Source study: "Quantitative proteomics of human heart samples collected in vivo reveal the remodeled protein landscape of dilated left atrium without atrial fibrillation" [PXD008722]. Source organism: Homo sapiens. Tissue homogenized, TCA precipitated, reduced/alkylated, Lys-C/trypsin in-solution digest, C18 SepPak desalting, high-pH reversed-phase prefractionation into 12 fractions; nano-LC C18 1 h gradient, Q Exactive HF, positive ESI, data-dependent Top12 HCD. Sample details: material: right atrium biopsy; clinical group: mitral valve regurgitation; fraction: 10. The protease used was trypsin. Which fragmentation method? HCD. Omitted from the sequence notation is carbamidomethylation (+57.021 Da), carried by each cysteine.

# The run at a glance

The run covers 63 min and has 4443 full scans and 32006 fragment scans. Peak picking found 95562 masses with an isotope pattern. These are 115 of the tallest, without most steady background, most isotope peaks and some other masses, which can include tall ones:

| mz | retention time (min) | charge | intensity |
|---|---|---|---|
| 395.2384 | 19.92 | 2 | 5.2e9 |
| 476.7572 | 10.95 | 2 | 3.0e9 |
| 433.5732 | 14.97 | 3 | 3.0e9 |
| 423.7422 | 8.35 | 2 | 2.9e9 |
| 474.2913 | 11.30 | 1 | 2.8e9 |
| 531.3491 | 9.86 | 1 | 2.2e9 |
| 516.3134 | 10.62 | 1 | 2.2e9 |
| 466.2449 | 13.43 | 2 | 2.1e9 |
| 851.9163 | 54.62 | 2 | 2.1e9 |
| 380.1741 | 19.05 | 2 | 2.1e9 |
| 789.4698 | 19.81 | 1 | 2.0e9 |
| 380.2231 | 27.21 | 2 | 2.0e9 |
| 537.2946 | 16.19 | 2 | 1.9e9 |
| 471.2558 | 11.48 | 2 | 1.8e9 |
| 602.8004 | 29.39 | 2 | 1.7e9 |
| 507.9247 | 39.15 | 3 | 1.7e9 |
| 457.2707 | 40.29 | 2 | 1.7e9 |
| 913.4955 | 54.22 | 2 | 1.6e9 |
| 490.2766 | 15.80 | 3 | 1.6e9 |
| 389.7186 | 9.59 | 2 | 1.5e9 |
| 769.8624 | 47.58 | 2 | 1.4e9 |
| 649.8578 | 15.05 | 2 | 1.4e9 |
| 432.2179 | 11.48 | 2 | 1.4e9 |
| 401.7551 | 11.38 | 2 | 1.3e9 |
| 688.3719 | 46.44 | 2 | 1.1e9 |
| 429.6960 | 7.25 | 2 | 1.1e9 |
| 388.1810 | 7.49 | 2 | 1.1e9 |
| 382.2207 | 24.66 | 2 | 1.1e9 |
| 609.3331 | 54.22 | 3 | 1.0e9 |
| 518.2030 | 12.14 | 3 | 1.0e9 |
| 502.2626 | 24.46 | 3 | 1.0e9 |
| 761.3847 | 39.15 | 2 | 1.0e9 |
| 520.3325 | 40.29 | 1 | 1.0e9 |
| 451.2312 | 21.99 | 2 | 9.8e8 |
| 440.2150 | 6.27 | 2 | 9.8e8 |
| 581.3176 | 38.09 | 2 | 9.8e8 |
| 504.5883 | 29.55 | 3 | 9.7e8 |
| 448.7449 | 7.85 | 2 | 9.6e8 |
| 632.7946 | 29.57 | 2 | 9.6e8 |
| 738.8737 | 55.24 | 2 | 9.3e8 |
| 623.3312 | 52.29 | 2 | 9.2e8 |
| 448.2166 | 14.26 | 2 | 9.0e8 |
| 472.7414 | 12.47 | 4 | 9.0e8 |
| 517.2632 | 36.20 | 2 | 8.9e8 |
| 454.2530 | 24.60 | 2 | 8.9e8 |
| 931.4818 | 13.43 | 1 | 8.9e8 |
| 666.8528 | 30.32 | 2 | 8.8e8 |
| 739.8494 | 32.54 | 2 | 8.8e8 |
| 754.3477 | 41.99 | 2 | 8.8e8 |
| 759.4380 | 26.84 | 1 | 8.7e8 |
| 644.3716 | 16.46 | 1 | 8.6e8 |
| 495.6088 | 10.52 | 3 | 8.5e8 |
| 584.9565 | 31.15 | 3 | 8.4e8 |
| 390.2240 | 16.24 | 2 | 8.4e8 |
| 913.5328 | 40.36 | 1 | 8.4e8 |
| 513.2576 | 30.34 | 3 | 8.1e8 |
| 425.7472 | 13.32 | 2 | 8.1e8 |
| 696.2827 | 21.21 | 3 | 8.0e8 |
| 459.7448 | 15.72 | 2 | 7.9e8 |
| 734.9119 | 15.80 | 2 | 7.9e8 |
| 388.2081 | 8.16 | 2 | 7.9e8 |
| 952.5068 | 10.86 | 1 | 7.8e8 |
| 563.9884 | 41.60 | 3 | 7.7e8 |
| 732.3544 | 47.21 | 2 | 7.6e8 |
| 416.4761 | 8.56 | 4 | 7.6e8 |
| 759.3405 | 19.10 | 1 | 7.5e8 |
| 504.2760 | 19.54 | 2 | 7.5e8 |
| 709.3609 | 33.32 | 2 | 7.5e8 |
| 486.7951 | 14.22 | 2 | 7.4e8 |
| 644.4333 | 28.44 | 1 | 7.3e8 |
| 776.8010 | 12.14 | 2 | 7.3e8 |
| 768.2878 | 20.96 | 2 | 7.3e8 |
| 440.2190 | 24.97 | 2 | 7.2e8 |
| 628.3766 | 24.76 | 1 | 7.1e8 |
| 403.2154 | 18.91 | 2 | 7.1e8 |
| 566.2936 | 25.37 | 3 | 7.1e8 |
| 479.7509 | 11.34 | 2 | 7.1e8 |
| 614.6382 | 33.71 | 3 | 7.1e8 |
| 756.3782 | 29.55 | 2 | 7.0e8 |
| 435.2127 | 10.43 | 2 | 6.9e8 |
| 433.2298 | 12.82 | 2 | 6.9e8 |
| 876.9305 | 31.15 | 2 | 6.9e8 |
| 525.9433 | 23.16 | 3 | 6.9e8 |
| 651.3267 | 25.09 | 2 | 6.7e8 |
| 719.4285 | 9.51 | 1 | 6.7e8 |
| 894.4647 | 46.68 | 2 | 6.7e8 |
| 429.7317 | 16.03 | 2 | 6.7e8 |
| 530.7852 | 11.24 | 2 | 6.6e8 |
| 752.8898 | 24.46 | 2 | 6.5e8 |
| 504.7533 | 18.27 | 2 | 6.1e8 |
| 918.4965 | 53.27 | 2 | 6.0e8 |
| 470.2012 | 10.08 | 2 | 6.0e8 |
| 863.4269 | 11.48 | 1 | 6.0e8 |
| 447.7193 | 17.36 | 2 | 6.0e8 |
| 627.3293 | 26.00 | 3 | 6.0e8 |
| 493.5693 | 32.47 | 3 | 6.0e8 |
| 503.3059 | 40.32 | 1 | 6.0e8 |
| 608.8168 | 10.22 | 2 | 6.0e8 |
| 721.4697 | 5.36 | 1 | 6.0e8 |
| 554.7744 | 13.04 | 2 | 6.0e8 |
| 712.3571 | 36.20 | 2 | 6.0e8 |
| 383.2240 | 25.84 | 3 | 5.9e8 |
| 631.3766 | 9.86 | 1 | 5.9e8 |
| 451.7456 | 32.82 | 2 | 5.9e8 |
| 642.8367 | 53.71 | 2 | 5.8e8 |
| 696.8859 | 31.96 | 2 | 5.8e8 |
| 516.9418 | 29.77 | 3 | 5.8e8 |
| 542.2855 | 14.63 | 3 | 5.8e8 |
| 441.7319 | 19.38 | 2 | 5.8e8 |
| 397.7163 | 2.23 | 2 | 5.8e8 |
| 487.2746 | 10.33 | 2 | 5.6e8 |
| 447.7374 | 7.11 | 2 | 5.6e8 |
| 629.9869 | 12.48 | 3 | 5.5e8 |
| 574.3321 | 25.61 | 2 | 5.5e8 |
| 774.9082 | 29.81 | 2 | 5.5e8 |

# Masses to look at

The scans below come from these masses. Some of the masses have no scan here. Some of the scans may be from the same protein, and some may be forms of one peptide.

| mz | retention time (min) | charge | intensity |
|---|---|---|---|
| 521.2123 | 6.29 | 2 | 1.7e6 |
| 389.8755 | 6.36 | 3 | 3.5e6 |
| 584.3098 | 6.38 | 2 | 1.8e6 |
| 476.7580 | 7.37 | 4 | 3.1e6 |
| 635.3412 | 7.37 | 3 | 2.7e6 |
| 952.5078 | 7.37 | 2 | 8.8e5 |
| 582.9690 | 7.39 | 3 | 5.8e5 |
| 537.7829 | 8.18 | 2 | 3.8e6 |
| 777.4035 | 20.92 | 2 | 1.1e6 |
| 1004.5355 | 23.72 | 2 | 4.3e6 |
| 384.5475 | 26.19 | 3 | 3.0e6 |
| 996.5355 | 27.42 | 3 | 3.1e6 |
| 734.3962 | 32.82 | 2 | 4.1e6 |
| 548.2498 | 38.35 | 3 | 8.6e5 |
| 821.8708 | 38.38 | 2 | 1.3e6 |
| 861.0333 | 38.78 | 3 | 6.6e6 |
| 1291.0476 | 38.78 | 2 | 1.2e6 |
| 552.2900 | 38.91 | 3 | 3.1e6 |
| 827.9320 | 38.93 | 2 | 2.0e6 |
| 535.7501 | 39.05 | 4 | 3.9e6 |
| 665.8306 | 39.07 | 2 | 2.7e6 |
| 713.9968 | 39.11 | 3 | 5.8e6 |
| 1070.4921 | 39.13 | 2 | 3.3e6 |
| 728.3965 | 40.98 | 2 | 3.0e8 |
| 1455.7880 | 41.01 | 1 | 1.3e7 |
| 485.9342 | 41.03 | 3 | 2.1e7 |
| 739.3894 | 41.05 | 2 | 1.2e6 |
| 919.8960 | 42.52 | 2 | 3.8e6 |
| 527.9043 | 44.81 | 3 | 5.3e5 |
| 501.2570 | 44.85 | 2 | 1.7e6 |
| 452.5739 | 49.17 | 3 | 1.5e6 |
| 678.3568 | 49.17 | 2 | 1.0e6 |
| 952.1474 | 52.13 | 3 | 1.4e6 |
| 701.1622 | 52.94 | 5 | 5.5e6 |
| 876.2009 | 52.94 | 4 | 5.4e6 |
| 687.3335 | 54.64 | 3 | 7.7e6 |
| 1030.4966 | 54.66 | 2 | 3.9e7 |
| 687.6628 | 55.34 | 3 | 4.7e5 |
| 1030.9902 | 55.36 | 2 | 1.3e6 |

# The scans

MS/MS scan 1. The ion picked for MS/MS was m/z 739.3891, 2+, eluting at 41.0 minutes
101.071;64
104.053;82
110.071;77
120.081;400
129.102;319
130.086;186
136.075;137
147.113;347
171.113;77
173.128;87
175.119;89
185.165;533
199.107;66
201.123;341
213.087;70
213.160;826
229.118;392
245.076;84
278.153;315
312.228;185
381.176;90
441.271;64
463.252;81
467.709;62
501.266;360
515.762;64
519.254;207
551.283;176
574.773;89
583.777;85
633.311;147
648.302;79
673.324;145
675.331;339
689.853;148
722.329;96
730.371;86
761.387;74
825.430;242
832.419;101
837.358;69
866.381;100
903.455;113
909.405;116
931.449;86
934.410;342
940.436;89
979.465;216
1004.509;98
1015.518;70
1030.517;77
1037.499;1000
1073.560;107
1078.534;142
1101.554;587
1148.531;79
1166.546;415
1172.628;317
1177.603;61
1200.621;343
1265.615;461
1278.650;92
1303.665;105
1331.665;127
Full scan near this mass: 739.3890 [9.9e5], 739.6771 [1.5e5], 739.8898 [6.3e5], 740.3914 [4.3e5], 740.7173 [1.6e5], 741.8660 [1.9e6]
Potential peptides: {"VLVEPDAGAGVAVMK with a sodium ion in place of a proton (+21.982 Da) (unlocalised)": "90%"}
Protein: Enoyl-CoA delta isomerase 1, mitochondrial (ECI1, P42126)
Labelled peaks:
| m/z | ion |
|---|---|
| 104.053 | imm(M) |
| 129.102 | y1-H2O |
| 130.086 | y1-NH3 |
| 147.113 | y1 |
| 171.113 | int. VA |
| 185.165 | a2 |
| 201.123 | int. VE-CO |
| 213.160 | b2 |
| 229.118 | int. VE |
| 278.153 | y2 |
| 312.228 | b3 |
| 441.271 | b4 |
| 519.254 | y11++ |
| 574.773 | y12-H2O++ |
| 583.777 | y12++ |
| 633.311 | y13++ |
| 675.331 | b6 |
| 689.853 | y14++ |
| 903.455 | a10 |
| 931.449 | b10 |
| 1030.517 | b11 |
| 1037.499 | y11 |
| 1073.560 | a12 |
| 1101.554 | b12 |
| 1148.531 | y12-H2O |
| 1166.546 | y12 |
| 1172.628 | a13 |
| 1200.621 | b13 |
| 1265.615 | y13 |
| 1303.665 | a14 |
| 1331.665 | b14 |

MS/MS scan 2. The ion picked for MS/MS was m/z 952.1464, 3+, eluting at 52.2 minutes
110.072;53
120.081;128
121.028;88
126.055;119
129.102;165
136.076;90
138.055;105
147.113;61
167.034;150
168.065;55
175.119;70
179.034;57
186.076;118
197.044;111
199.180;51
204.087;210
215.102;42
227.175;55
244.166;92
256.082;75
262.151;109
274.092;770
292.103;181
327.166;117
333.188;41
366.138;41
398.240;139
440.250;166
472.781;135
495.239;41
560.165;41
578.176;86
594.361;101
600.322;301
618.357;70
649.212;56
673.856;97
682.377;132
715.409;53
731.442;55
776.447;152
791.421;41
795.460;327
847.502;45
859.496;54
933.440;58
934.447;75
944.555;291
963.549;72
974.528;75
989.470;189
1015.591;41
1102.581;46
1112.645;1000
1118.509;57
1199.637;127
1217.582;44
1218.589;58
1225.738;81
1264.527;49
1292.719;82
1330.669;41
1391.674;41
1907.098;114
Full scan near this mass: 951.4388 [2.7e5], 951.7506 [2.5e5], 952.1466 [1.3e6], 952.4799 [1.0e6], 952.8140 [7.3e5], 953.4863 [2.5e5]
Potential peptides: {"ILEPT(+947.32)QIPAPGPVPVPGPK": "90%"}
Protein: Isoform 1 of Ecto-ADP-ribosyltransferase 3 (ART3, Q13508-2)
Labelled peaks:
| m/z | ion |
|---|---|
| 129.102 | y1-H2O |
| 138.055 | ox HexNAc fragment |
| 147.113 | y1 |
| 168.065 | ox HexNAc-2H2O |
| 186.076 | ox HexNAc-H2O |
| 199.180 | a2 |
| 204.087 | ox HexNAc |
| 227.175 | b2 |
| 244.166 | y2 |
| 274.092 | ox NeuAc-H2O |
| 292.103 | ox NeuAc |
| 327.166 | int. PTQ |
| 366.138 | ox HexHexNAc |
| 398.240 | y4 |
| 440.250 | int. PTQI |
| 472.781 | y10++ |
| 594.361 | y6 |
| 682.377 | b6 |
| 776.447 | y16++ |
| 795.460 | b7 |
| 847.502 | y9 |
| 944.555 | y10 |
| 963.549 | b9 |
| 1015.591 | y11 |
| 1112.645 | y12 |
| 1225.738 | y13 |
| 1907.098 | Y0 |

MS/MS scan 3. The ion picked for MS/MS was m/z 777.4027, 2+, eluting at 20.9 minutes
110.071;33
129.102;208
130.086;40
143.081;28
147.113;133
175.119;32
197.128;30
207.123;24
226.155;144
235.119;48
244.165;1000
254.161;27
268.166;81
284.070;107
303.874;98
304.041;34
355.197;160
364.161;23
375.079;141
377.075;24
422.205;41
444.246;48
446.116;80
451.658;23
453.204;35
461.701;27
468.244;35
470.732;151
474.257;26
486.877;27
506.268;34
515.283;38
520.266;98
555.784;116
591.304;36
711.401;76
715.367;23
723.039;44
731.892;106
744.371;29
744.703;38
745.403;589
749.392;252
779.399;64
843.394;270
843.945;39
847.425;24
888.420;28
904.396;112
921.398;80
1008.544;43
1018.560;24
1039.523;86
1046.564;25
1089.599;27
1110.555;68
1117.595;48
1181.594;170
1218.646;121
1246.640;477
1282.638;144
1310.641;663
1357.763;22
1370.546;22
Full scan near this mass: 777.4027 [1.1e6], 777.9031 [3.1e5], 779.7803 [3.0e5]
Potential peptides: {"M(+15.99)LREPAEPVAAEPK": "99%"}
Protein: PDZ and LIM domain protein 4 (PDLIM4, P50479)
Labelled peaks:
| m/z | ion |
|---|---|
| 129.102 | y1-H2O |
| 130.086 | y1-NH3 |
| 143.081 | int. AA |
| 147.113 | y1 |
| 197.128 | b2-CH4SO |
| 226.155 | y2-H2O |
| 244.165 | y2 |
| 268.166 | int. PVA |
| 355.197 | y3-H2O |
| 422.205 | b7++ |
| 444.246 | y4 |
| 468.244 | int. PVAAE |
| 470.732 | b8++ |
| 515.283 | y5 |
| 520.266 | b9++ |
| 555.784 | b10++ |
| 591.304 | b11++ |
| 711.401 | y7 |
| 745.403 | prec-CH4SO++ |
| 779.399 | b7-CH4SO |
| 1008.544 | y10 |
| 1039.523 | b9 |
| 1046.564 | b10-CH4SO |
| 1110.555 | b10 |
| 1117.595 | b11-CH4SO |
| 1181.594 | b11 |
| 1246.640 | b12-CH4SO |
| 1282.638 | a12 |
| 1310.641 | b12 |

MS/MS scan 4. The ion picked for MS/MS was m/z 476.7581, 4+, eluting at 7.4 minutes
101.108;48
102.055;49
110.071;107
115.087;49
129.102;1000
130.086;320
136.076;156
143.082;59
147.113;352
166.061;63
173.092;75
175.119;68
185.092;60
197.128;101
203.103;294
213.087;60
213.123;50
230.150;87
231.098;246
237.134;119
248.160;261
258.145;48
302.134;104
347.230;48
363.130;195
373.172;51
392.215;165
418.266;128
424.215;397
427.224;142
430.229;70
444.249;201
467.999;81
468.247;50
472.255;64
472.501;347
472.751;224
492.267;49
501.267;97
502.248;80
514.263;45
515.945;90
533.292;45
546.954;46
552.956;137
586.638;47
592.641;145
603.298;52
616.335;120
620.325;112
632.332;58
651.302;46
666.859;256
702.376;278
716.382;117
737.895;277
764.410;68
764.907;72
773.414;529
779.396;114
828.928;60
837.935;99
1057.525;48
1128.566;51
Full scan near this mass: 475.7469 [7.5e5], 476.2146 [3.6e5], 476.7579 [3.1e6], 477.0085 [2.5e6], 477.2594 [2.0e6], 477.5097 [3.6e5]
Potential peptides: {"KTEAAATTRKPESN(+0.98)AVTK": "98%"}
Protein: Microtubule-associated protein 4 (MAP4, P27816)
Labelled peaks:
| m/z | ion |
|---|---|
| 101.108 | a1 |
| 102.055 | imm(E) |
| 115.087 | int. AA-CO |
| 129.102 | y1-H2O |
| 130.086 | y1-NH3 |
| 143.082 | int. AA |
| 147.113 | y1 |
| 173.092 | int. AT |
| 185.092 | int. TT-H2O |
| 203.103 | int. TT |
| 213.087 | int. TE-H2O |
| 213.123 | b2-NH3 |
| 230.150 | b2 |
| 231.098 | int. TE |
| 248.160 | y2 |
| 258.145 | y5-H2O++ |
| 302.134 | int. TEA |
| 347.230 | y3 |
| 373.172 | int. TEAA |
| 418.266 | y4 |
| 430.229 | b4 |
| 472.255 | prec-H2O++++ |
| 472.501 | prec-NH3++++ |
| 472.751 | prec-NH3++++ isotope |
| 492.267 | y14+++ |
| 501.267 | b5 |
| 515.945 | y15+++ |
| 533.292 | y5 |
| 552.956 | b16+++ |
| 586.638 | b17+++ |
| 592.641 | y17+++ |
| 603.298 | y6-NH3 |
| 616.335 | y11++ |
| 620.325 | y6 |
| 666.859 | y12++ |
| 702.376 | y13++ |
| 737.895 | y14++ |
| 764.410 | y15-H2O++ |
| 764.907 | y15-NH3++ |
| 773.414 | y15++ |
| 779.396 | b15++ |
| 828.928 | b16++ |
| 837.935 | y16++ |

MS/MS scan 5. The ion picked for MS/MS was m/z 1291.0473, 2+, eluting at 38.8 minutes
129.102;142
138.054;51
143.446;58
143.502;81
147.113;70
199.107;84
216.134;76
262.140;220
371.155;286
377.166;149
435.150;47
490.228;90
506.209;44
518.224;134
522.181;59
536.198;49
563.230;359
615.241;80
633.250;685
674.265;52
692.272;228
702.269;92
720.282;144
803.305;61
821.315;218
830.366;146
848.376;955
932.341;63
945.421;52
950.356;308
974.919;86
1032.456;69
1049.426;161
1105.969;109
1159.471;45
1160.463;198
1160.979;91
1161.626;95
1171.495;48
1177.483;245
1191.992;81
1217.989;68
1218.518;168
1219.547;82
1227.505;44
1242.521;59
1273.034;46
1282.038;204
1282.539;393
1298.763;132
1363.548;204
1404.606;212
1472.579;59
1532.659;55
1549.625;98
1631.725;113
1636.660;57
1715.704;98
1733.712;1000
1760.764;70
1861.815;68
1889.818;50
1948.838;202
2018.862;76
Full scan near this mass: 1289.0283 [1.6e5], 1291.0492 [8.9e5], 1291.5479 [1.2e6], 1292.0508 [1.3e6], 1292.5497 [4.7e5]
Potential peptides: {"PTGDFDSKPSWADQVEEEGEDDK": "99%"}
Protein: Eukaryotic translation initiation factor 3 subunit G (EIF3G, O75821)
Labelled peaks:
| m/z | ion |
|---|---|
| 129.102 | y1-H2O |
| 147.113 | y1 |
| 199.107 | b2 |
| 216.134 | int. SK |
| 262.140 | y2 |
| 371.155 | b4 |
| 377.166 | y3 |
| 435.150 | int. GDFD |
| 490.228 | a5 |
| 506.209 | y4 |
| 518.224 | b5 |
| 563.230 | y5 |
| 615.241 | b6-H2O |
| 633.250 | b6 |
| 674.265 | y6-H2O |
| 692.272 | y6 |
| 702.269 | b7-H2O |
| 720.282 | b7 |
| 803.305 | y7-H2O |
| 821.315 | y7 |
| 830.366 | b8-H2O |
| 848.376 | b8 |
| 932.341 | y8-H2O |
| 945.421 | b9 |
| 950.356 | y8 |
| 974.919 | y17++ |
| 1032.456 | b10 |
| 1049.426 | y9 |
| 1105.969 | y19++ |
| 1159.471 | y10-H2O |
| 1177.483 | y10 |
| 1191.992 | y21++ |
| 1217.989 | b22++ |
| 1242.521 | y22++ |
| 1282.038 | prec-H2O++ |
| 1282.539 | prec-NH3++ |
| 1363.548 | y12 |
| 1404.606 | b13 |
| 1532.659 | b14 |
| 1549.625 | y13 |
| 1631.725 | b15 |
| 1636.660 | y14 |
| 1715.704 | y15-H2O |
| 1733.712 | y15 |
| 1760.764 | b16 |
| 1861.815 | y16 |
| 1889.818 | b17 |
| 1948.838 | y17 |
| 2018.862 | b18 |

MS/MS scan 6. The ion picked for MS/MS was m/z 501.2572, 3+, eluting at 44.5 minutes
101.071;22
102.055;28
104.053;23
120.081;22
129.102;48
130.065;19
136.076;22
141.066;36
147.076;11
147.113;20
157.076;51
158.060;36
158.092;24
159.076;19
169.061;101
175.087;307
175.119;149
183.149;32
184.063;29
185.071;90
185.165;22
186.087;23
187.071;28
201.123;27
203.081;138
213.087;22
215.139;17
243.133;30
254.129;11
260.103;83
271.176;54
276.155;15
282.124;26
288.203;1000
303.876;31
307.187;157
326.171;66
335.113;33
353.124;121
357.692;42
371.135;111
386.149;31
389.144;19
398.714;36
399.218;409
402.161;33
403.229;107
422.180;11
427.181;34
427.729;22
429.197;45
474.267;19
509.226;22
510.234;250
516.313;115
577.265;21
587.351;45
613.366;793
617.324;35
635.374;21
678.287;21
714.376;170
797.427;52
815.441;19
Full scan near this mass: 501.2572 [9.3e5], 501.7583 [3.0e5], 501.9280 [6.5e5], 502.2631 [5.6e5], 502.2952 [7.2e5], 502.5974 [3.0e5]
Potential peptides: none found

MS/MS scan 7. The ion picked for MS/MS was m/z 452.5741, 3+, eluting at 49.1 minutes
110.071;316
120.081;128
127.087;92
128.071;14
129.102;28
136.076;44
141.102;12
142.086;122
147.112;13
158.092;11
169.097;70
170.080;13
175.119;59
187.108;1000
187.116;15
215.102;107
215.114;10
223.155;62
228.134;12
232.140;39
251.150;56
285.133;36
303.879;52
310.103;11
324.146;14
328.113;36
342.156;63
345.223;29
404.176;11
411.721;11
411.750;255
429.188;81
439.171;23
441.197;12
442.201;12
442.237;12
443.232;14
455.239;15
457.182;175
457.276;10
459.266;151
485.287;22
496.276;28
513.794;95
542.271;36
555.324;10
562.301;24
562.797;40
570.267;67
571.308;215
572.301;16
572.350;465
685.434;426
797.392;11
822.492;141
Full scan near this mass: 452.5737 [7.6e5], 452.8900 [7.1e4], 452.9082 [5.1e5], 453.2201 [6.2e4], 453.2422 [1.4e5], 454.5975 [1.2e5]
Potential peptides: {"DVDGFHIINIGR": "99%"}
Protein: Bifunctional methylenetetrahydrofolate dehydrogenase/cyclohydrolase 2, mitochondrial (MTHFD2L, Q9H903)
Labelled peaks:
| m/z | ion |
|---|---|
| 110.071 | imm(H) |
| 120.081 | imm(F) |
| 158.092 | y1-NH3 |
| 175.119 | y1 |
| 187.108 | a2 |
| 215.102 | b2 |
| 215.114 | y2-NH3 |
| 223.155 | int. HI-CO |
| 228.134 | int. IN |
| 232.140 | y2 |
| 251.150 | int. HI |
| 285.133 | int. FH |
| 342.156 | int. GFH |
| 345.223 | y3 |
| 411.750 | y7++ |
| 442.237 | y4-NH3 |
| 455.239 | int. GFHI |
| 457.182 | int. DGFH |
| 459.266 | y4 |
| 485.287 | y8++ |
| 513.794 | y9++ |
| 555.324 | y5-NH3 |
| 562.301 | y10-H2O++ |
| 571.308 | y10++ |
| 572.350 | y5 |
| 685.434 | y6 |
| 822.492 | y7 |

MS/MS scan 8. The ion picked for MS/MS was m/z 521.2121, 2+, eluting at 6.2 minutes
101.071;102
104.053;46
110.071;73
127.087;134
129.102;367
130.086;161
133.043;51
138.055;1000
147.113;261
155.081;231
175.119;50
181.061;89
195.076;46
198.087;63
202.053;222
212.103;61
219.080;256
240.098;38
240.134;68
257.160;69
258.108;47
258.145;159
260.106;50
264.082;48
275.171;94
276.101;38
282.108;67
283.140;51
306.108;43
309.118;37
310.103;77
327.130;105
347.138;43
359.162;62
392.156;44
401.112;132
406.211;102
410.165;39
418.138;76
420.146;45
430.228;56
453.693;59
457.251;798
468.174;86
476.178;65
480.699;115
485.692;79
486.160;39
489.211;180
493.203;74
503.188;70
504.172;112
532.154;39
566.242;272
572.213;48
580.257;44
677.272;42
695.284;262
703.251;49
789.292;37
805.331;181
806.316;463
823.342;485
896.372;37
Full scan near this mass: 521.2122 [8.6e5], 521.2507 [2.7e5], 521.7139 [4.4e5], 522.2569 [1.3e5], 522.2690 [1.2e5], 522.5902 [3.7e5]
Potential peptides: {"AM(+15.99)QECMQK": "99%"}
Protein: Mitochondrial intermembrane space import and assembly protein 40 (CHCHD4, Q8N4Q1)
Labelled peaks:
| m/z | ion |
|---|---|
| 101.071 | imm(Q) |
| 104.053 | imm(M) |
| 129.102 | y1-H2O |
| 130.086 | y1-NH3 |
| 133.043 | imm(C(cam)) |
| 147.113 | y1 |
| 155.081 | b2-CH4SO |
| 219.080 | b2 |
| 257.160 | y2-H2O |
| 258.145 | y2-NH3 |
| 275.171 | y2 |
| 283.140 | b3-CH4SO |
| 347.138 | b3 |
| 406.211 | y3 |
| 418.138 | int. QEC |
| 453.693 | y7-CH4SO++ |
| 476.178 | b4 |
| 485.692 | y7++ |
| 489.211 | prec-CH4SO++ |
| 566.242 | y4 |
| 572.213 | b5-CH4SO |
| 677.272 | y5-H2O |
| 695.284 | y5 |
| 703.251 | b6-CH4SO |
| 805.331 | y6-H2O |
| 806.316 | y6-NH3 |
| 823.342 | y6 |

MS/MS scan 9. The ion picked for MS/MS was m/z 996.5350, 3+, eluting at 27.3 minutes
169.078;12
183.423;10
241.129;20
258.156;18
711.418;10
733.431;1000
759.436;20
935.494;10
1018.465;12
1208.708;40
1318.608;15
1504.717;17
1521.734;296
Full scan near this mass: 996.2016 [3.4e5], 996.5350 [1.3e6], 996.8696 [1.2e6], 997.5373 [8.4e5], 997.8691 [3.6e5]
Potential peptides: no peptide assigned

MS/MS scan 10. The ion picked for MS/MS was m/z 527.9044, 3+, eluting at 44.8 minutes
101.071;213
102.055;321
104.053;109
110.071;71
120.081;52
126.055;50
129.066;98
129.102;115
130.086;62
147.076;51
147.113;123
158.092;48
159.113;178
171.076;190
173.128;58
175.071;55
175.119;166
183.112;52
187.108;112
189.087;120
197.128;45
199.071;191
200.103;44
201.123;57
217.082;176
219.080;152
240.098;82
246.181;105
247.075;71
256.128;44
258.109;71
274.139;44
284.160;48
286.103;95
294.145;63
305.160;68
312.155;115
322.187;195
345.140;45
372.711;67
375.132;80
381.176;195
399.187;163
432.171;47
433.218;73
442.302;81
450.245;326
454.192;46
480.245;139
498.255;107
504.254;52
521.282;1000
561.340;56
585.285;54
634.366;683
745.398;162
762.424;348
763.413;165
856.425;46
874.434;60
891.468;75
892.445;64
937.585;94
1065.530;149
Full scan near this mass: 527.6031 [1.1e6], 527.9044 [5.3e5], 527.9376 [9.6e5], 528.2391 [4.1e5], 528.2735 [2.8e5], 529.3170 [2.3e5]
Potential peptides: {"DMQPSMESDMALVK": "90%"}
Protein: Microtubule-associated protein 4 (MAP4, P27816)
Labelled peaks:
| m/z | ion |
|---|---|
| 101.071 | imm(Q) |
| 102.055 | imm(E) |
| 104.053 | imm(M) |
| 129.102 | y1-H2O |
| 130.086 | y1-NH3 |
| 147.113 | y1 |
| 219.080 | a2 |
| 246.181 | y2 |
| 247.075 | b2 |
| 375.132 | b3 |
| 561.340 | y5 |
| 745.398 | y7-H2O |
| 874.434 | y8-H2O |
| 892.445 | y8 |
Likely also present: ESISVSSEQLAQFR, 3+, precursor 527.60. Ions: y1 175.119, b2 217.082, y2 322.187, y3 450.245, y4 521.282, y5 634.366, y6 762.424, y7 891.468, y9 1065.530

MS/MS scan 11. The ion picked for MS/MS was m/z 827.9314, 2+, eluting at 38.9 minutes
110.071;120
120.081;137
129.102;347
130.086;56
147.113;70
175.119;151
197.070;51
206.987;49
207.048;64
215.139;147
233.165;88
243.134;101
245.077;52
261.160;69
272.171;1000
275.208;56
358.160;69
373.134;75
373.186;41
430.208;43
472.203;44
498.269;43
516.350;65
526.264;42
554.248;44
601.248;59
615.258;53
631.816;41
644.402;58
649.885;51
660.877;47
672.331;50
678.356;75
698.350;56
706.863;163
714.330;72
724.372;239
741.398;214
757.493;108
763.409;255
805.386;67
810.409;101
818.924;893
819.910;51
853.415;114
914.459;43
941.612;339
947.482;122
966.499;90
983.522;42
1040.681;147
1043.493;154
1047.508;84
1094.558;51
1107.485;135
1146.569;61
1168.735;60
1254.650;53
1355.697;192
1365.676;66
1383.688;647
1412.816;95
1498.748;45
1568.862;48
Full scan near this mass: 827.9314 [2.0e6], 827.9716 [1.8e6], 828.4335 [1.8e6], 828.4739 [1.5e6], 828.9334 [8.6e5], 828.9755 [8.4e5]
Potential peptides: {"EIGPFQLEPSREPR": "99%"}
Protein: Rabenosyn-5 (RBSN, Q9H1K0)
Labelled peaks:
| m/z | ion |
|---|---|
| 120.081 | imm(F) |
| 175.119 | y1 |
| 215.139 | a2 |
| 243.134 | b2 |
| 272.171 | y2 |
| 373.186 | int. PFQ |
| 430.208 | int. GPFQ |
| 526.264 | b5-H2O |
| 672.331 | b6 |
| 678.356 | y11++ |
| 698.350 | y12-NH3++ |
| 706.863 | y12++ |
| 724.372 | y6-NH3 |
| 741.398 | y6 |
| 763.409 | y13++ |
| 818.924 | prec-H2O++ |
| 853.415 | y7-NH3 |
| 914.459 | b8 |
| 966.499 | y8-NH3 |
| 983.522 | y8 |
| 1094.558 | y9-NH3 |
| 1254.650 | b11 |
| 1355.697 | y11 |
| 1365.676 | b12-H2O |
| 1383.688 | b12 |
Likely also present: IEDEQVLALQLQKK, 2+, precursor 827.97. Ions: y1 147.113, y2 275.208, b3 358.160, y4 516.350, b5 615.258, b6 714.330, y6 757.493, y8 941.612, y9 1040.681, y10 1168.735, y12 1412.816

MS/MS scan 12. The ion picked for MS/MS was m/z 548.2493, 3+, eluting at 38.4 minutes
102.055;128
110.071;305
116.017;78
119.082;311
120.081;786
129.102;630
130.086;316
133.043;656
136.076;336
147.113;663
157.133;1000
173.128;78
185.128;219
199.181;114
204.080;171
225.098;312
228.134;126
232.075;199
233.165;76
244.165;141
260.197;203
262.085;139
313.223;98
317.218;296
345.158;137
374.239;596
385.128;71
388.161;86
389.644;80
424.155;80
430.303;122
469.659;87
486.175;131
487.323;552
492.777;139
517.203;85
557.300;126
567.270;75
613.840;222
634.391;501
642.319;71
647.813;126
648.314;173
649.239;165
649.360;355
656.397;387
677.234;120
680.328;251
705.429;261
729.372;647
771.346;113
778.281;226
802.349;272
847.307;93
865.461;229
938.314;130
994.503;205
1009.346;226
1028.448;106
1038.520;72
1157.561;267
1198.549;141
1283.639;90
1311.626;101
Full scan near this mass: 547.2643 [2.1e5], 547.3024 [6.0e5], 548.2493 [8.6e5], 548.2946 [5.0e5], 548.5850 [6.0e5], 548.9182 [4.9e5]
Potential peptides: {"TCSHYECAFLGGLK": "99%"}
Protein: Isoform 1 of Ecto-ADP-ribosyltransferase 3 (ART3, Q13508-2) (or a close relative)
Labelled peaks:
| m/z | ion |
|---|---|
| 102.055 | imm(E) |
| 110.071 | imm(H) |
| 120.081 | imm(F) |
| 129.102 | y1-H2O |
| 130.086 | y1-NH3 |
| 133.043 | imm(C(cam)) |
| 136.076 | imm(Y) |
| 147.113 | y1 |
| 204.080 | int. CA-CO |
| 225.098 | int. SH |
| 228.134 | int. LGG |
| 232.075 | int. CA |
| 244.165 | y5++ |
| 260.197 | y2 |
| 262.085 | b2 |
| 317.218 | y3 |
| 374.239 | y4 |
| 385.128 | int. CSH |
| 388.161 | int. SHY |
| 389.644 | b6++ |
| 469.659 | b7++ |
| 486.175 | b4 |
| 487.323 | y5 |
| 517.203 | int. SHYE |
| 634.391 | y6 |
| 647.813 | y11++ |
| 648.314 | y11++ isotope |
| 649.239 | b5 |
| 705.429 | y7 |
| 771.346 | y13++ |
| 778.281 | b6 |
| 865.461 | y8 |
| 938.314 | b7 |
| 994.503 | y9 |
| 1009.346 | b8 |
| 1157.561 | y10 |

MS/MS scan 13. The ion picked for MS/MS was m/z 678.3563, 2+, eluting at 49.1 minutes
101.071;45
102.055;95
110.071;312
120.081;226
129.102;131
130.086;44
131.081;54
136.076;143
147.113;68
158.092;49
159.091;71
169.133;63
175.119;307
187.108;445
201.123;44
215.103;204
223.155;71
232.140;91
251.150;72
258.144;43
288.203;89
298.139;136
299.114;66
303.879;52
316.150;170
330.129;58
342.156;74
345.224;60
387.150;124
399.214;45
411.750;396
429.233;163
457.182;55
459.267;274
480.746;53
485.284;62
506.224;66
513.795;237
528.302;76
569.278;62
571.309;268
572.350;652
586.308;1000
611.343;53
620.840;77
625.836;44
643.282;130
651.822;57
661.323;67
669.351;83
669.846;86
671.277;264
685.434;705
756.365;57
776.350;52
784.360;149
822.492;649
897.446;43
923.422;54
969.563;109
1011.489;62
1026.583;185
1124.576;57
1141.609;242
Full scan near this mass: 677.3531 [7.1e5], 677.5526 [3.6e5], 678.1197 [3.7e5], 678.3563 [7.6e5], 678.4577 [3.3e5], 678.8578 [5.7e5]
The same neutral mass as scan 7, in a different charge state and at about the same time. Recurring here: that scan's y4, y5, y6, y7, y7++, y8++, y9++ and y10++.
Potential peptides: {"DVDGFHIINIGR": "99%"}
Protein: Bifunctional methylenetetrahydrofolate dehydrogenase/cyclohydrolase 2, mitochondrial (MTHFD2L, Q9H903)
Labelled peaks:
| m/z | ion |
|---|---|
| 110.071 | imm(H) |
| 120.081 | imm(F) |
| 158.092 | y1-NH3 |
| 175.119 | y1 |
| 187.108 | a2 |
| 215.103 | b2 |
| 223.155 | int. HI-CO |
| 232.140 | y2 |
| 251.150 | int. HI |
| 330.129 | b3 |
| 342.156 | int. GFH |
| 345.224 | y3 |
| 387.150 | b4 |
| 411.750 | y7++ |
| 457.182 | int. DGFH |
| 459.267 | y4 |
| 485.284 | y8++ |
| 513.795 | y9++ |
| 571.309 | y10++ |
| 572.350 | y5 |
| 620.840 | y11++ |
| 643.282 | a6 |
| 669.351 | prec-H2O++ |
| 669.846 | prec-NH3++ |
| 671.277 | b6 |
| 685.434 | y6 |
| 756.365 | a7 |
| 784.360 | b7 |
| 822.492 | y7 |
| 897.446 | b8 |
| 969.563 | y8 |
| 1011.489 | b9 |
| 1026.583 | y9 |
| 1124.576 | b10 |
| 1141.609 | y10 |

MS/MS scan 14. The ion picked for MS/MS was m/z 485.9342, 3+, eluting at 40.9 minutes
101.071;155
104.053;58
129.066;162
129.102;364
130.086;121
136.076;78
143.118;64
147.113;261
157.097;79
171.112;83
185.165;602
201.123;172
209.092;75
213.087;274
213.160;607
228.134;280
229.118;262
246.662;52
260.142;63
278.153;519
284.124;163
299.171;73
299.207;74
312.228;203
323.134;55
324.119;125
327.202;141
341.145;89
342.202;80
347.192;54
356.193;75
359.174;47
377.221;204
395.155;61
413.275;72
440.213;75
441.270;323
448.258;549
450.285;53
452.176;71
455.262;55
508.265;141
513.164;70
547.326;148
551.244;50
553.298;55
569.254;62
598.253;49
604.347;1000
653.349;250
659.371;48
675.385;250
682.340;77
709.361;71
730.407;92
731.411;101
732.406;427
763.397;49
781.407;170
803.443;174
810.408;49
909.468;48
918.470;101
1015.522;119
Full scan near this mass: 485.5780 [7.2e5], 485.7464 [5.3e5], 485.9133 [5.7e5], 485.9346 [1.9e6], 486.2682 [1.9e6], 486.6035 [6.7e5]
Relative to scan 1, this peptide measures about 21.98 Da lighter. The peaks in common include that scan's b2, b3, b4, y1 and y2. Moved by the same mass, divided by the ion's charge: scan 1's b6 to 653.349, b10 to 909.468, y11 to 1015.522, y11++ to 508.265.
Potential peptides: {"VLVEPDAGAGVAVMK": "99%"}
Protein: Enoyl-CoA delta isomerase 1, mitochondrial (ECI1, P42126)
Labelled peaks:
| m/z | ion |
|---|---|
| 101.071 | int. AG-CO |
| 104.053 | imm(M) |
| 129.066 | int. AG |
| 129.102 | y1-H2O |
| 130.086 | y1-NH3 |
| 143.118 | int. VA-CO |
| 147.113 | y1 |
| 157.097 | int. GV |
| 171.112 | int. VA |
| 185.165 | a2 |
| 201.123 | int. VE-CO |
| 213.087 | int. PD |
| 213.160 | b2 |
| 228.134 | int. AGV |
| 229.118 | int. VE |
| 260.142 | y2-H2O |
| 278.153 | y2 |
| 284.124 | int. PDA |
| 299.171 | int. AGVA |
| 312.228 | b3 |
| 327.202 | int. GVAV |
| 341.145 | int. PDAG |
| 342.202 | int. LVE |
| 377.221 | y3 |
| 413.275 | a4 |
| 441.270 | b4 |
| 448.258 | y4 |
| 508.265 | y11++ |
| 547.326 | y5 |
| 604.347 | y6 |
| 653.349 | b6 |
| 675.385 | y7 |
| 732.406 | y8 |
| 763.397 | b8-H2O |
| 781.407 | b8 |
| 803.443 | y9 |
| 909.468 | b10 |
| 918.470 | y10 |
| 1015.522 | y11 |

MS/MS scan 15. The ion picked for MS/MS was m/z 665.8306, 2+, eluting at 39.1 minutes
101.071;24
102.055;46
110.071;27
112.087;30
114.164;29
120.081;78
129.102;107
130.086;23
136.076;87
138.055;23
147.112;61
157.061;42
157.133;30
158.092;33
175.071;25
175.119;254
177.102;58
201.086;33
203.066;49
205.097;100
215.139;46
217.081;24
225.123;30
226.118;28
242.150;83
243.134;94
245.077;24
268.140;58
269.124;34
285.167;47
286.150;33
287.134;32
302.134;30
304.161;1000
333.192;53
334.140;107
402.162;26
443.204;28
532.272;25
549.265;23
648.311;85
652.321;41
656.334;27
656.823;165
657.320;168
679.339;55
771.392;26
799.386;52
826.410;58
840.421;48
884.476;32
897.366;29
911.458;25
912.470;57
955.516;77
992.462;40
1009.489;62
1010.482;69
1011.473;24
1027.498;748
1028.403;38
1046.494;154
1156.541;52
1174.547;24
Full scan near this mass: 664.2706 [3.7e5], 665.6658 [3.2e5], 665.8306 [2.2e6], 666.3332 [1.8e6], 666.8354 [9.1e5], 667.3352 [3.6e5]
Potential peptides: {"QRGYFFLDER": "99%"}
Protein: PDZ and LIM domain protein 4 (PDLIM4, P50479)
Labelled peaks:
| m/z | ion |
|---|---|
| 101.071 | a1 |
| 102.055 | imm(E) |
| 112.087 | imm(R-NH3) |
| 120.081 | imm(F) |
| 136.076 | imm(Y) |
| 158.092 | y1-NH3 |
| 175.119 | y1 |
| 217.081 | int. DE-CO |
| 245.077 | int. DE |
| 268.140 | b2-NH3 |
| 285.167 | b2 |
| 286.150 | y2-H2O |
| 287.134 | y2-NH3 |
| 304.161 | y2 |
| 402.162 | y3-NH3 |
| 532.272 | y4 |
| 652.321 | b5 |
| 656.823 | prec-H2O++ |
| 657.320 | prec-NH3++ |
| 679.339 | y5 |
| 771.392 | a6 |
| 799.386 | b6 |
| 826.410 | y6 |
| 884.476 | a7 |
| 912.470 | b7 |
| 1009.489 | b8-H2O |
| 1027.498 | b8 |
| 1046.494 | y8 |
| 1156.541 | b9 |

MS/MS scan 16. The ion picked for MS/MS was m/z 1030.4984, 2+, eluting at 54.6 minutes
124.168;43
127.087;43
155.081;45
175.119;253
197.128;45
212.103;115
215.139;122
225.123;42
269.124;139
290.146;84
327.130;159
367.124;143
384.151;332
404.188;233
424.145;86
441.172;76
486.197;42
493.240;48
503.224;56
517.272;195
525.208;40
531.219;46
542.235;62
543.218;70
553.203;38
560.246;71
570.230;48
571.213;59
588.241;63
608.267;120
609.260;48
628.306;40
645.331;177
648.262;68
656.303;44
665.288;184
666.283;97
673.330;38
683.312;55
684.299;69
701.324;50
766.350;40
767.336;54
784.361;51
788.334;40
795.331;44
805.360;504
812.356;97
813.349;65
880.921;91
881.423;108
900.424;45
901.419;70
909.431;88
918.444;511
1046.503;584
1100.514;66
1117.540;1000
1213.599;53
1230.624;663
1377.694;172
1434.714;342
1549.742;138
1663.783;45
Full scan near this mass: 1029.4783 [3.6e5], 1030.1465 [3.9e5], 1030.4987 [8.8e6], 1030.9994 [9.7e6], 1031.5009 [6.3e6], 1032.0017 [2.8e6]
Potential peptides: {"EIGPNDGFLAQLCQLNDR": "99%"}
Protein: Dual specificity protein phosphatase 3 (DUSP3, P51452)
Labelled peaks:
| m/z | ion |
|---|---|
| 127.087 | int. GP-CO |
| 155.081 | int. GP |
| 175.119 | y1 |
| 212.103 | int. PN |
| 215.139 | a2 |
| 225.123 | b2-H2O |
| 269.124 | int. GPN |
| 290.146 | y2 |
| 327.130 | int. PND |
| 384.151 | int. GPND |
| 404.188 | y3 |
| 493.240 | b5-H2O |
| 517.272 | y4 |
| 531.219 | int. PNDGF |
| 608.267 | b6-H2O |
| 628.306 | y5-NH3 |
| 645.331 | y5 |
| 665.288 | b7-H2O |
| 788.334 | y6-NH3 |
| 805.360 | y6 |
| 812.356 | b8-H2O |
| 880.921 | y15++ |
| 881.423 | y15++ isotope |
| 901.419 | y7-NH3 |
| 909.431 | y16++ |
| 918.444 | y7 |
| 1046.503 | y8 |
| 1100.514 | y9-NH3 |
| 1117.540 | y9 |
| 1213.599 | y10-NH3 |
| 1230.624 | y10 |
| 1377.694 | y11 |
| 1434.714 | y12 |
| 1549.742 | y13 |
| 1663.783 | y14 |

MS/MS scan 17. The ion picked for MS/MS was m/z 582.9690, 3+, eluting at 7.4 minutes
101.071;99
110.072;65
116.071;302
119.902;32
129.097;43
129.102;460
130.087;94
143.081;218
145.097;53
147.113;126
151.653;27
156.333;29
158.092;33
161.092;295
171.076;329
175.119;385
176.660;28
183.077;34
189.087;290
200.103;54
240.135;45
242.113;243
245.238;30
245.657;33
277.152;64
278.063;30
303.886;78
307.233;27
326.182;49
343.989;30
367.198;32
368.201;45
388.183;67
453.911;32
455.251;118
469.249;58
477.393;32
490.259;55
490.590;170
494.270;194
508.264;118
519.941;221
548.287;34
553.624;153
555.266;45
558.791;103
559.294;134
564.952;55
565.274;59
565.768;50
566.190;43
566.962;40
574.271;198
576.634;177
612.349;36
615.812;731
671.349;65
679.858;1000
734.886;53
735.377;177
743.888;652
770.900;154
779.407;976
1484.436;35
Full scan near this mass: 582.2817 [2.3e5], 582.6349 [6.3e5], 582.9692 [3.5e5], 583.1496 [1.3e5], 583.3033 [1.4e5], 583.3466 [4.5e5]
Potential peptides: not identified

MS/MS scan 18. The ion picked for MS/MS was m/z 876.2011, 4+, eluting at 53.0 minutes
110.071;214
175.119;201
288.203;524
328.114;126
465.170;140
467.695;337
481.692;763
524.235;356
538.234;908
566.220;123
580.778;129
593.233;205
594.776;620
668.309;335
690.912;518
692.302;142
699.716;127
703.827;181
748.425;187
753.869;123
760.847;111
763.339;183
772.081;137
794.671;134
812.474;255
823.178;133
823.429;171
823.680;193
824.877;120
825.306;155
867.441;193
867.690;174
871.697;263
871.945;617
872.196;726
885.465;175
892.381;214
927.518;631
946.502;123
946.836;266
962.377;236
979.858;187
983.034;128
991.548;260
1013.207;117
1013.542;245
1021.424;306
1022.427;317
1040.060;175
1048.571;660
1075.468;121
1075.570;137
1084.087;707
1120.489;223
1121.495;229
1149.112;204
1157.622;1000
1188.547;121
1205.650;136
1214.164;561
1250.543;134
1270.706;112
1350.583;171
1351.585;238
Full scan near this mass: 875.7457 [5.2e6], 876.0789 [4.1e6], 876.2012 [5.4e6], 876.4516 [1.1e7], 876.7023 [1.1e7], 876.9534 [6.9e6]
Potential peptides: {"PDDHTVCHLLFANQTEKDILLRPELEELR": "99%"}
Protein: NADH-cytochrome b5 reductase 3 (CYB5R3, P00387)
Labelled peaks:
| m/z | ion |
|---|---|
| 110.071 | imm(H) |
| 175.119 | y1 |
| 288.203 | y2 |
| 328.114 | b3 |
| 465.170 | b4 |
| 481.692 | b8++ |
| 538.234 | b9++ |
| 566.220 | b5 |
| 594.776 | b10++ |
| 668.309 | b11++ |
| 690.912 | y11++ |
| 703.827 | b12++ |
| 748.425 | y12++ |
| 760.847 | b13++ |
| 772.081 | y19+++ |
| 812.474 | y13++ |
| 823.178 | y27++++ |
| 823.429 | y27++++ isotope |
| 823.680 | y27++++ 2nd isotope |
| 824.877 | b14++ |
| 871.697 | prec-H2O++++ |
| 871.945 | prec-NH3++++ |
| 872.196 | prec-NH3++++ isotope |
| 885.465 | y7 |
| 927.518 | y15++ |
| 946.502 | y23+++ |
| 946.836 | y23+++ isotope |
| 962.377 | b8 |
| 983.034 | y16-NH3++ |
| 991.548 | y16++ |
| 1013.207 | y25+++ |
| 1013.542 | y25+++ isotope |
| 1040.060 | y17-NH3++ |
| 1048.571 | y17++ |
| 1075.468 | b9 |
| 1075.570 | y18-NH3++ |
| 1084.087 | y18++ |
| 1149.112 | y19-NH3++ |
| 1157.622 | y19++ |
| 1188.547 | b10 |
| 1205.650 | y20-NH3++ |
| 1214.164 | y20++ |
| 1270.706 | y21++ |

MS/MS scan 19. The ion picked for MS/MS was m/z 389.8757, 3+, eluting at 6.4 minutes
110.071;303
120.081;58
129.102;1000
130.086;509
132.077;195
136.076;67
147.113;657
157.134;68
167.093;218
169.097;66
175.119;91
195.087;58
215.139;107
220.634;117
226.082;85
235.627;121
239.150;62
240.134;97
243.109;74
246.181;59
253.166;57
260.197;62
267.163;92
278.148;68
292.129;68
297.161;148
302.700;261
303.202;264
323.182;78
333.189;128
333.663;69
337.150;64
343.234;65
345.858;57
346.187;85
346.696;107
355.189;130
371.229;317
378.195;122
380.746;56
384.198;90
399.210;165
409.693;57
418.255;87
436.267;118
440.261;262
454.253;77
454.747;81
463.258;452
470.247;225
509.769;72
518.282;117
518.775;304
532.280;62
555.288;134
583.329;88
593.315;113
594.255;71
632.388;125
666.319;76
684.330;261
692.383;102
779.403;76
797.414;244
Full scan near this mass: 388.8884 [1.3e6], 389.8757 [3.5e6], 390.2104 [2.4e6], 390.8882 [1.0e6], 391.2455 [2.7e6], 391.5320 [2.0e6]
Potential peptides: {"NQKLEDHGVK": "99%"}
Protein: Isoform 1 of Ecto-ADP-ribosyltransferase 3 (ART3, Q13508-2) (or a close relative)
Labelled peaks:
| m/z | ion |
|---|---|
| 110.071 | imm(H) |
| 129.102 | y1-H2O |
| 130.086 | y1-NH3 |
| 147.113 | y1 |
| 167.093 | int. HG-CO |
| 195.087 | int. HG |
| 220.634 | y4++ |
| 226.082 | b2-NH3 |
| 243.109 | b2 |
| 246.181 | y2 |
| 278.148 | y5++ |
| 303.202 | y3 |
| 333.663 | y6-H2O++ |
| 371.229 | int. KLE |
| 384.198 | prec-NH3+++ |
| 399.210 | y7++ |
| 440.261 | y4 |
| 454.253 | y8-H2O++ |
| 454.747 | y8-NH3++ |
| 463.258 | y8++ |
| 518.282 | y9-H2O++ |
| 518.775 | y9-NH3++ |
| 555.288 | y5 |
| 666.319 | y6-H2O |
| 684.330 | y6 |
| 779.403 | y7-H2O |
| 797.414 | y7 |

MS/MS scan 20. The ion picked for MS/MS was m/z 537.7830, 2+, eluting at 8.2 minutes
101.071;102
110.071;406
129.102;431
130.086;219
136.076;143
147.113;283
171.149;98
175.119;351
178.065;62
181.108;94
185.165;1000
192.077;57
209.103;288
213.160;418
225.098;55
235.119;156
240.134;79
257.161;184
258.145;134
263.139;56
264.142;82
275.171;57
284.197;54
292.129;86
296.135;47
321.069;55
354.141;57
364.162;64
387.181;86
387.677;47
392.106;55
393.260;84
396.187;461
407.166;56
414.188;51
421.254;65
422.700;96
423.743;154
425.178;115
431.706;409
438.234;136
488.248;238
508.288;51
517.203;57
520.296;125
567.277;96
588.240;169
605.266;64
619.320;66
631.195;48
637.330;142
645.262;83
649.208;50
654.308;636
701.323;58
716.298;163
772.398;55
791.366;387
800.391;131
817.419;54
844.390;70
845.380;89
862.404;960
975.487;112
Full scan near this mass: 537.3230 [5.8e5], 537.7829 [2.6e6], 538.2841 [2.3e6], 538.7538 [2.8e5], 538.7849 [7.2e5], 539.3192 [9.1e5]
Potential peptides: {"VIAHSEYQK": "99%"}
Protein: 5-formyltetrahydrofolate cyclo-ligase (MTHFS, P49914)
Labelled peaks:
| m/z | ion |
|---|---|
| 101.071 | imm(Q) |
| 110.071 | imm(H) |
| 129.102 | y1-H2O |
| 130.086 | y1-NH3 |
| 136.076 | imm(Y) |
| 147.113 | y1 |
| 181.108 | int. AH-CO |
| 185.165 | a2 |
| 209.103 | int. AH |
| 213.160 | b2 |
| 225.098 | int. HS |
| 257.161 | y2-H2O |
| 258.145 | y2-NH3 |
| 275.171 | y2 |
| 284.197 | b3 |
| 292.129 | int. YQ |
| 296.135 | int. AHS |
| 354.141 | int. HSE |
| 387.181 | y6-H2O++ |
| 387.677 | y6-NH3++ |
| 393.260 | a4 |
| 396.187 | y6++ |
| 421.254 | b4 |
| 422.700 | y7-H2O++ |
| 425.178 | int. AHSE |
| 431.706 | y7++ |
| 438.234 | y3 |
| 488.248 | y8++ |
| 508.288 | b5 |
| 517.203 | int. HSEY |
| 567.277 | y4 |
| 619.320 | b6-H2O |
| 637.330 | b6 |
| 654.308 | y5 |
| 772.398 | a7 |
| 791.366 | y6 |
| 800.391 | b7 |
| 844.390 | y7-H2O |
| 845.380 | y7-NH3 |
| 862.404 | y7 |
| 975.487 | y8 |

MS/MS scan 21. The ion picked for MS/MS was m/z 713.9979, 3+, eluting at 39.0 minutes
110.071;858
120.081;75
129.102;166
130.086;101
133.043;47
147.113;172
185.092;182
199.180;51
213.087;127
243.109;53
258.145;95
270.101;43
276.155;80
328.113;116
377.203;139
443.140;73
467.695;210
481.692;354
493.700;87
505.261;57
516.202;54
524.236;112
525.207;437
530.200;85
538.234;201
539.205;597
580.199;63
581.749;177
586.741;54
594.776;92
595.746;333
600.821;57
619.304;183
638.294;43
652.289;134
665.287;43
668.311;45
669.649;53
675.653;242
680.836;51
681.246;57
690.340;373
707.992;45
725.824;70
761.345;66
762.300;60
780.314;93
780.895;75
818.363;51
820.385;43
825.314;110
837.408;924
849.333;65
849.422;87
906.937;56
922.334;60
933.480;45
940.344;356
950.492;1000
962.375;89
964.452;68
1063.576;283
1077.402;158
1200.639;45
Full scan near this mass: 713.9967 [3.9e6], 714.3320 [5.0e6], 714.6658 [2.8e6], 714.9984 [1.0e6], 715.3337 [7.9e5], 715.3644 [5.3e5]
Potential peptides: {"DPDDHTVCHLLFANQTEK": "99%"}
Protein: NADH-cytochrome b5 reductase 3 (CYB5R3, P00387)
Labelled peaks:
| m/z | ion |
|---|---|
| 110.071 | imm(H) |
| 120.081 | imm(F) |
| 129.102 | y1-H2O |
| 130.086 | y1-NH3 |
| 133.043 | imm(C(cam)) |
| 147.113 | y1 |
| 185.092 | a2 |
| 213.087 | b2 |
| 243.109 | int. NQ |
| 258.145 | y2-H2O |
| 276.155 | y2 |
| 328.113 | b3 |
| 377.203 | y3 |
| 443.140 | b4 |
| 505.261 | y4 |
| 530.200 | b9-H2O++ |
| 539.205 | b9++ |
| 580.199 | b5 |
| 586.741 | b10-H2O++ |
| 595.746 | b10++ |
| 600.821 | y10++ |
| 619.304 | y5 |
| 652.289 | b11++ |
| 665.287 | int. PDDHTV |
| 675.653 | y17+++ |
| 680.836 | y11++ |
| 681.246 | b6 |
| 690.340 | y6 |
| 707.992 | prec-H2O+++ |
| 725.824 | b12++ |
| 761.345 | b13++ |
| 762.300 | b7-H2O |
| 780.314 | b7 |
| 780.895 | y13++ |
| 818.363 | b14++ |
| 820.385 | y7-NH3 |
| 837.408 | y7 |
| 849.422 | y14++ |
| 906.937 | y15++ |
| 922.334 | b8-H2O |
| 940.344 | b8 |
| 950.492 | y8 |
| 964.452 | y16++ |
| 1063.576 | y9 |
| 1077.402 | b9 |
| 1200.639 | y10 |

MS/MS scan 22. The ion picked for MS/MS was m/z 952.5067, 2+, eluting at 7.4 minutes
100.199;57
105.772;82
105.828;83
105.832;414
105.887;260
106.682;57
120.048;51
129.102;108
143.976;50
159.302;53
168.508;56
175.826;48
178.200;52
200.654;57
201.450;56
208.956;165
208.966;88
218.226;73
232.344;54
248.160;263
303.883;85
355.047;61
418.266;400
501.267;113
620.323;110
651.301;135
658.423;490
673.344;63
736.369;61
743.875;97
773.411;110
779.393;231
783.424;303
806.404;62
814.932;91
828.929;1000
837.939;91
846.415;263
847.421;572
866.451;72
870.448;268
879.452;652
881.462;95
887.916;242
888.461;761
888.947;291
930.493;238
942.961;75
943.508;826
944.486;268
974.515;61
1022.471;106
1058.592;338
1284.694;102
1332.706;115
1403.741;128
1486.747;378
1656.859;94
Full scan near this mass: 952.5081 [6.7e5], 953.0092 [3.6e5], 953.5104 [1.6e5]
Same neutral mass as scan 4, in a different charge state and at about the same time. Recurring here: scan 4's b5, b15++, b16++, y2, y4, y6, y15++ and y16++.
Potential peptides: {"KTEAAATTRKPESN(+0.98)AVTK": "99%"}
Protein: Microtubule-associated protein 4 (MAP4, P27816)
Labelled peaks:
| m/z | ion |
|---|---|
| 129.102 | y1-H2O |
| 248.160 | y2 |
| 418.266 | y4 |
| 501.267 | b5 |
| 620.323 | y6 |
| 673.344 | b7 |
| 743.875 | b14++ |
| 773.411 | y15++ |
| 779.393 | b15++ |
| 828.929 | b16++ |
| 837.939 | y16++ |
| 846.415 | y8 |
| 870.448 | b17-H2O++ |
| 879.452 | b17++ |
| 888.461 | y17++ |
| 930.493 | b9 |
| 943.508 | prec-H2O++ |
| 974.515 | y9 |
| 1058.592 | b10 |
| 1284.694 | b12 |
| 1332.706 | y12 |
| 1403.741 | y13 |
| 1486.747 | b14 |
| 1656.859 | b16 |

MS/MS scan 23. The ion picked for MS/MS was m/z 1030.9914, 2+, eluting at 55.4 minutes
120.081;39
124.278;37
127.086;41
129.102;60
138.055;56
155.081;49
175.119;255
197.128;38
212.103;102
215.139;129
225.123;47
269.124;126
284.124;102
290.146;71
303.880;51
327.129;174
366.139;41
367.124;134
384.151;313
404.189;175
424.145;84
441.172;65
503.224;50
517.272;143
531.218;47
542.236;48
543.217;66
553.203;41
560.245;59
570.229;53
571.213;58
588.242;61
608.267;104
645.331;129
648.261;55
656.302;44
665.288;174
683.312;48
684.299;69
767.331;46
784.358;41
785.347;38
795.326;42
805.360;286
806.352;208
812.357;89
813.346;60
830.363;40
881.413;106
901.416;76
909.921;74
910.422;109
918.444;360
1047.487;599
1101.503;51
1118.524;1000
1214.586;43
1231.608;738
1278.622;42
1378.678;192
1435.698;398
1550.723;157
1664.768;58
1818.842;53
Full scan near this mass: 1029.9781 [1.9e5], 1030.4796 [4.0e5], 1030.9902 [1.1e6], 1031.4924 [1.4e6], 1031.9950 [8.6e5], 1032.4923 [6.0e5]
Compared with scan 16, the neutral mass is about 0.99 Da heavier. Shared peaks include that scan's y1, y2, y3, y4, y5, y6 and y7. Shifted by that mass: scan 16's y8 to 1047.487, y9 to 1118.524, y10 to 1231.608, y11 to 1378.678, y12 to 1435.698.
Potential peptides: {"EIGPNDGFLAQ(+0.98)LCQLNDR": "99%"}
Protein: Dual specificity protein phosphatase 3 (DUSP3, P51452)
Labelled peaks:
| m/z | ion |
|---|---|
| 120.081 | imm(F) |
| 127.086 | int. GP-CO |
| 155.081 | int. GP |
| 175.119 | y1 |
| 212.103 | int. PN |
| 215.139 | a2 |
| 225.123 | b2-H2O |
| 269.124 | int. GPN |
| 290.146 | y2 |
| 327.129 | int. PND |
| 384.151 | int. GPND |
| 404.189 | y3 |
| 517.272 | y4 |
| 531.218 | int. PNDGF |
| 608.267 | b6-H2O |
| 645.331 | y5 |
| 665.288 | b7-H2O |
| 805.360 | y6 |
| 812.357 | b8-H2O |
| 813.346 | b8-NH3 |
| 830.363 | b8 |
| 881.413 | y15++ |
| 901.416 | y7-NH3 |
| 909.921 | y16++ |
| 910.422 | y16++ isotope |
| 918.444 | y7 |
| 1047.487 | y8 |
| 1101.503 | y9-NH3 |
| 1118.524 | y9 |
| 1214.586 | y10-NH3 |
| 1231.608 | y10 |
| 1378.678 | y11 |
| 1435.698 | y12 |
| 1550.723 | y13 |
| 1664.768 | y14 |
| 1818.842 | y16 |

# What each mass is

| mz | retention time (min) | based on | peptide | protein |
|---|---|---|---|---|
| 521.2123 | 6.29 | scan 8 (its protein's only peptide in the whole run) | AM(+15.99)QECMQK | CHCHD4 (rests on one peptide) |
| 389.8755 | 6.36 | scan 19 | NQKLEDHGVK | ART3 (or a close relative) |
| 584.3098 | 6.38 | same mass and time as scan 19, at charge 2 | NQKLEDHGVK | ART3 (or a close relative) |
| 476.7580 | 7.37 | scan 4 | KTEAAATTRKPESN(+0.98)AVTK | MAP4 |
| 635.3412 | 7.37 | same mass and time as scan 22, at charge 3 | KTEAAATTRKPESN(+0.98)AVTK | MAP4 |
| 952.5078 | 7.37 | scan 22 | KTEAAATTRKPESN(+0.98)AVTK | MAP4 |
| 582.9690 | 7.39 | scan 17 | not assigned | - |
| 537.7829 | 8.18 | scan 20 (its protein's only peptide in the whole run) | VIAHSEYQK | MTHFS (rests on one peptide) |
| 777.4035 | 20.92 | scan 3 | M(+15.99)LREPAEPVAAEPK | PDLIM4 |
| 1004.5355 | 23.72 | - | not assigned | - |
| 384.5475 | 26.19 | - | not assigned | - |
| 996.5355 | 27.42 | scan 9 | not assigned | - |
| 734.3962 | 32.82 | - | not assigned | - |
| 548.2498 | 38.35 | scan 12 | TCSHYECAFLGGLK | ART3 (or a close relative) |
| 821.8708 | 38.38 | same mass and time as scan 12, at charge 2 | TCSHYECAFLGGLK | ART3 (or a close relative) |
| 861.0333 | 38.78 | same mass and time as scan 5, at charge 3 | PTGDFDSKPSWADQVEEEGEDDK | EIF3G |
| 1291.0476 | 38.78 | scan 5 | PTGDFDSKPSWADQVEEEGEDDK | EIF3G |
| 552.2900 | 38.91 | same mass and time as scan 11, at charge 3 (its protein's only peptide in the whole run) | EIGPFQLEPSREPR | RBSN (rests on one peptide) |
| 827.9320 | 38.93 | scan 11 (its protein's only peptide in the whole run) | EIGPFQLEPSREPR | RBSN (rests on one peptide) |
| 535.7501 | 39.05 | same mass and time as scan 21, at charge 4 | DPDDHTVCHLLFANQTEK | CYB5R3 |
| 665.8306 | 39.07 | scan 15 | QRGYFFLDER | PDLIM4 |
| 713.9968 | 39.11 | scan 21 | DPDDHTVCHLLFANQTEK | CYB5R3 |
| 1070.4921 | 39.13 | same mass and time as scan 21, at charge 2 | DPDDHTVCHLLFANQTEK | CYB5R3 |
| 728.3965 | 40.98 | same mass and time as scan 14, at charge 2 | VLVEPDAGAGVAVMK | ECI1 |
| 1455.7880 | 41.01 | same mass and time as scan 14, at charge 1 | VLVEPDAGAGVAVMK | ECI1 |
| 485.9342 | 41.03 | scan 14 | VLVEPDAGAGVAVMK | ECI1 |
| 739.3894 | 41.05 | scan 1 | VLVEPDAGAGVAVMK with a sodium ion in place of a proton (+21.982 Da); the site is not settled | ECI1 |
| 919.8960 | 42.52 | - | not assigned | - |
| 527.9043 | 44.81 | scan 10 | DMQPSMESDMALVK | MAP4 |
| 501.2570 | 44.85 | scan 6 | not assigned | - |
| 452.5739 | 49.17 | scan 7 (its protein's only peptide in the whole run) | DVDGFHIINIGR | MTHFD2L (rests on one peptide) |
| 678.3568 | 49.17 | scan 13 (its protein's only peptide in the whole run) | DVDGFHIINIGR | MTHFD2L (rests on one peptide) |
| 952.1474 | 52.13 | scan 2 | ILEPT(+947.32)QIPAPGPVPVPGPK | ART3 |
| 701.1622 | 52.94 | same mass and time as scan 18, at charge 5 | PDDHTVCHLLFANQTEKDILLRPELEELR | CYB5R3 |
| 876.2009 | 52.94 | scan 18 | PDDHTVCHLLFANQTEKDILLRPELEELR | CYB5R3 |
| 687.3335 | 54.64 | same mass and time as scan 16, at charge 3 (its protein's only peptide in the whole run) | EIGPNDGFLAQLCQLNDR | DUSP3 (rests on one peptide) |
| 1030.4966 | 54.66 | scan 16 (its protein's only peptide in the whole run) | EIGPNDGFLAQLCQLNDR | DUSP3 (rests on one peptide) |
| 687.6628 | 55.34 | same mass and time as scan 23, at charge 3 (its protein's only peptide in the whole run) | EIGPNDGFLAQ(+0.98)LCQLNDR | DUSP3 (rests on one peptide) |
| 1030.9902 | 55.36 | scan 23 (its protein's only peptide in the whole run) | EIGPNDGFLAQ(+0.98)LCQLNDR | DUSP3 (rests on one peptide) |

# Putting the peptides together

- Scans 2, 12 and 19: 3 peptides of Isoform 1 of Ecto-ADP-ribosyltransferase 3 (ART3, Q13508-2). These scans cover residues 250-263 and 306-334 of its 367 residues. 2 of the peptides could also come from a close relative.
- Scans 3 and 15: 2 peptides of PDZ and LIM domain protein 4 (PDLIM4, P50479). These scans cover residues 193-206 and 290-299 of its 330 residues.
- Scans 4, 10 and 22: 2 peptides of Microtubule-associated protein 4 (MAP4, P27816). These scans cover residues 291-304 and 959-976 of its 1152 residues.
- Scans 18 and 21: 2 peptides of NADH-cytochrome b5 reductase 3 (CYB5R3, P00387). These scans cover residues 197-226 of its 301 residues.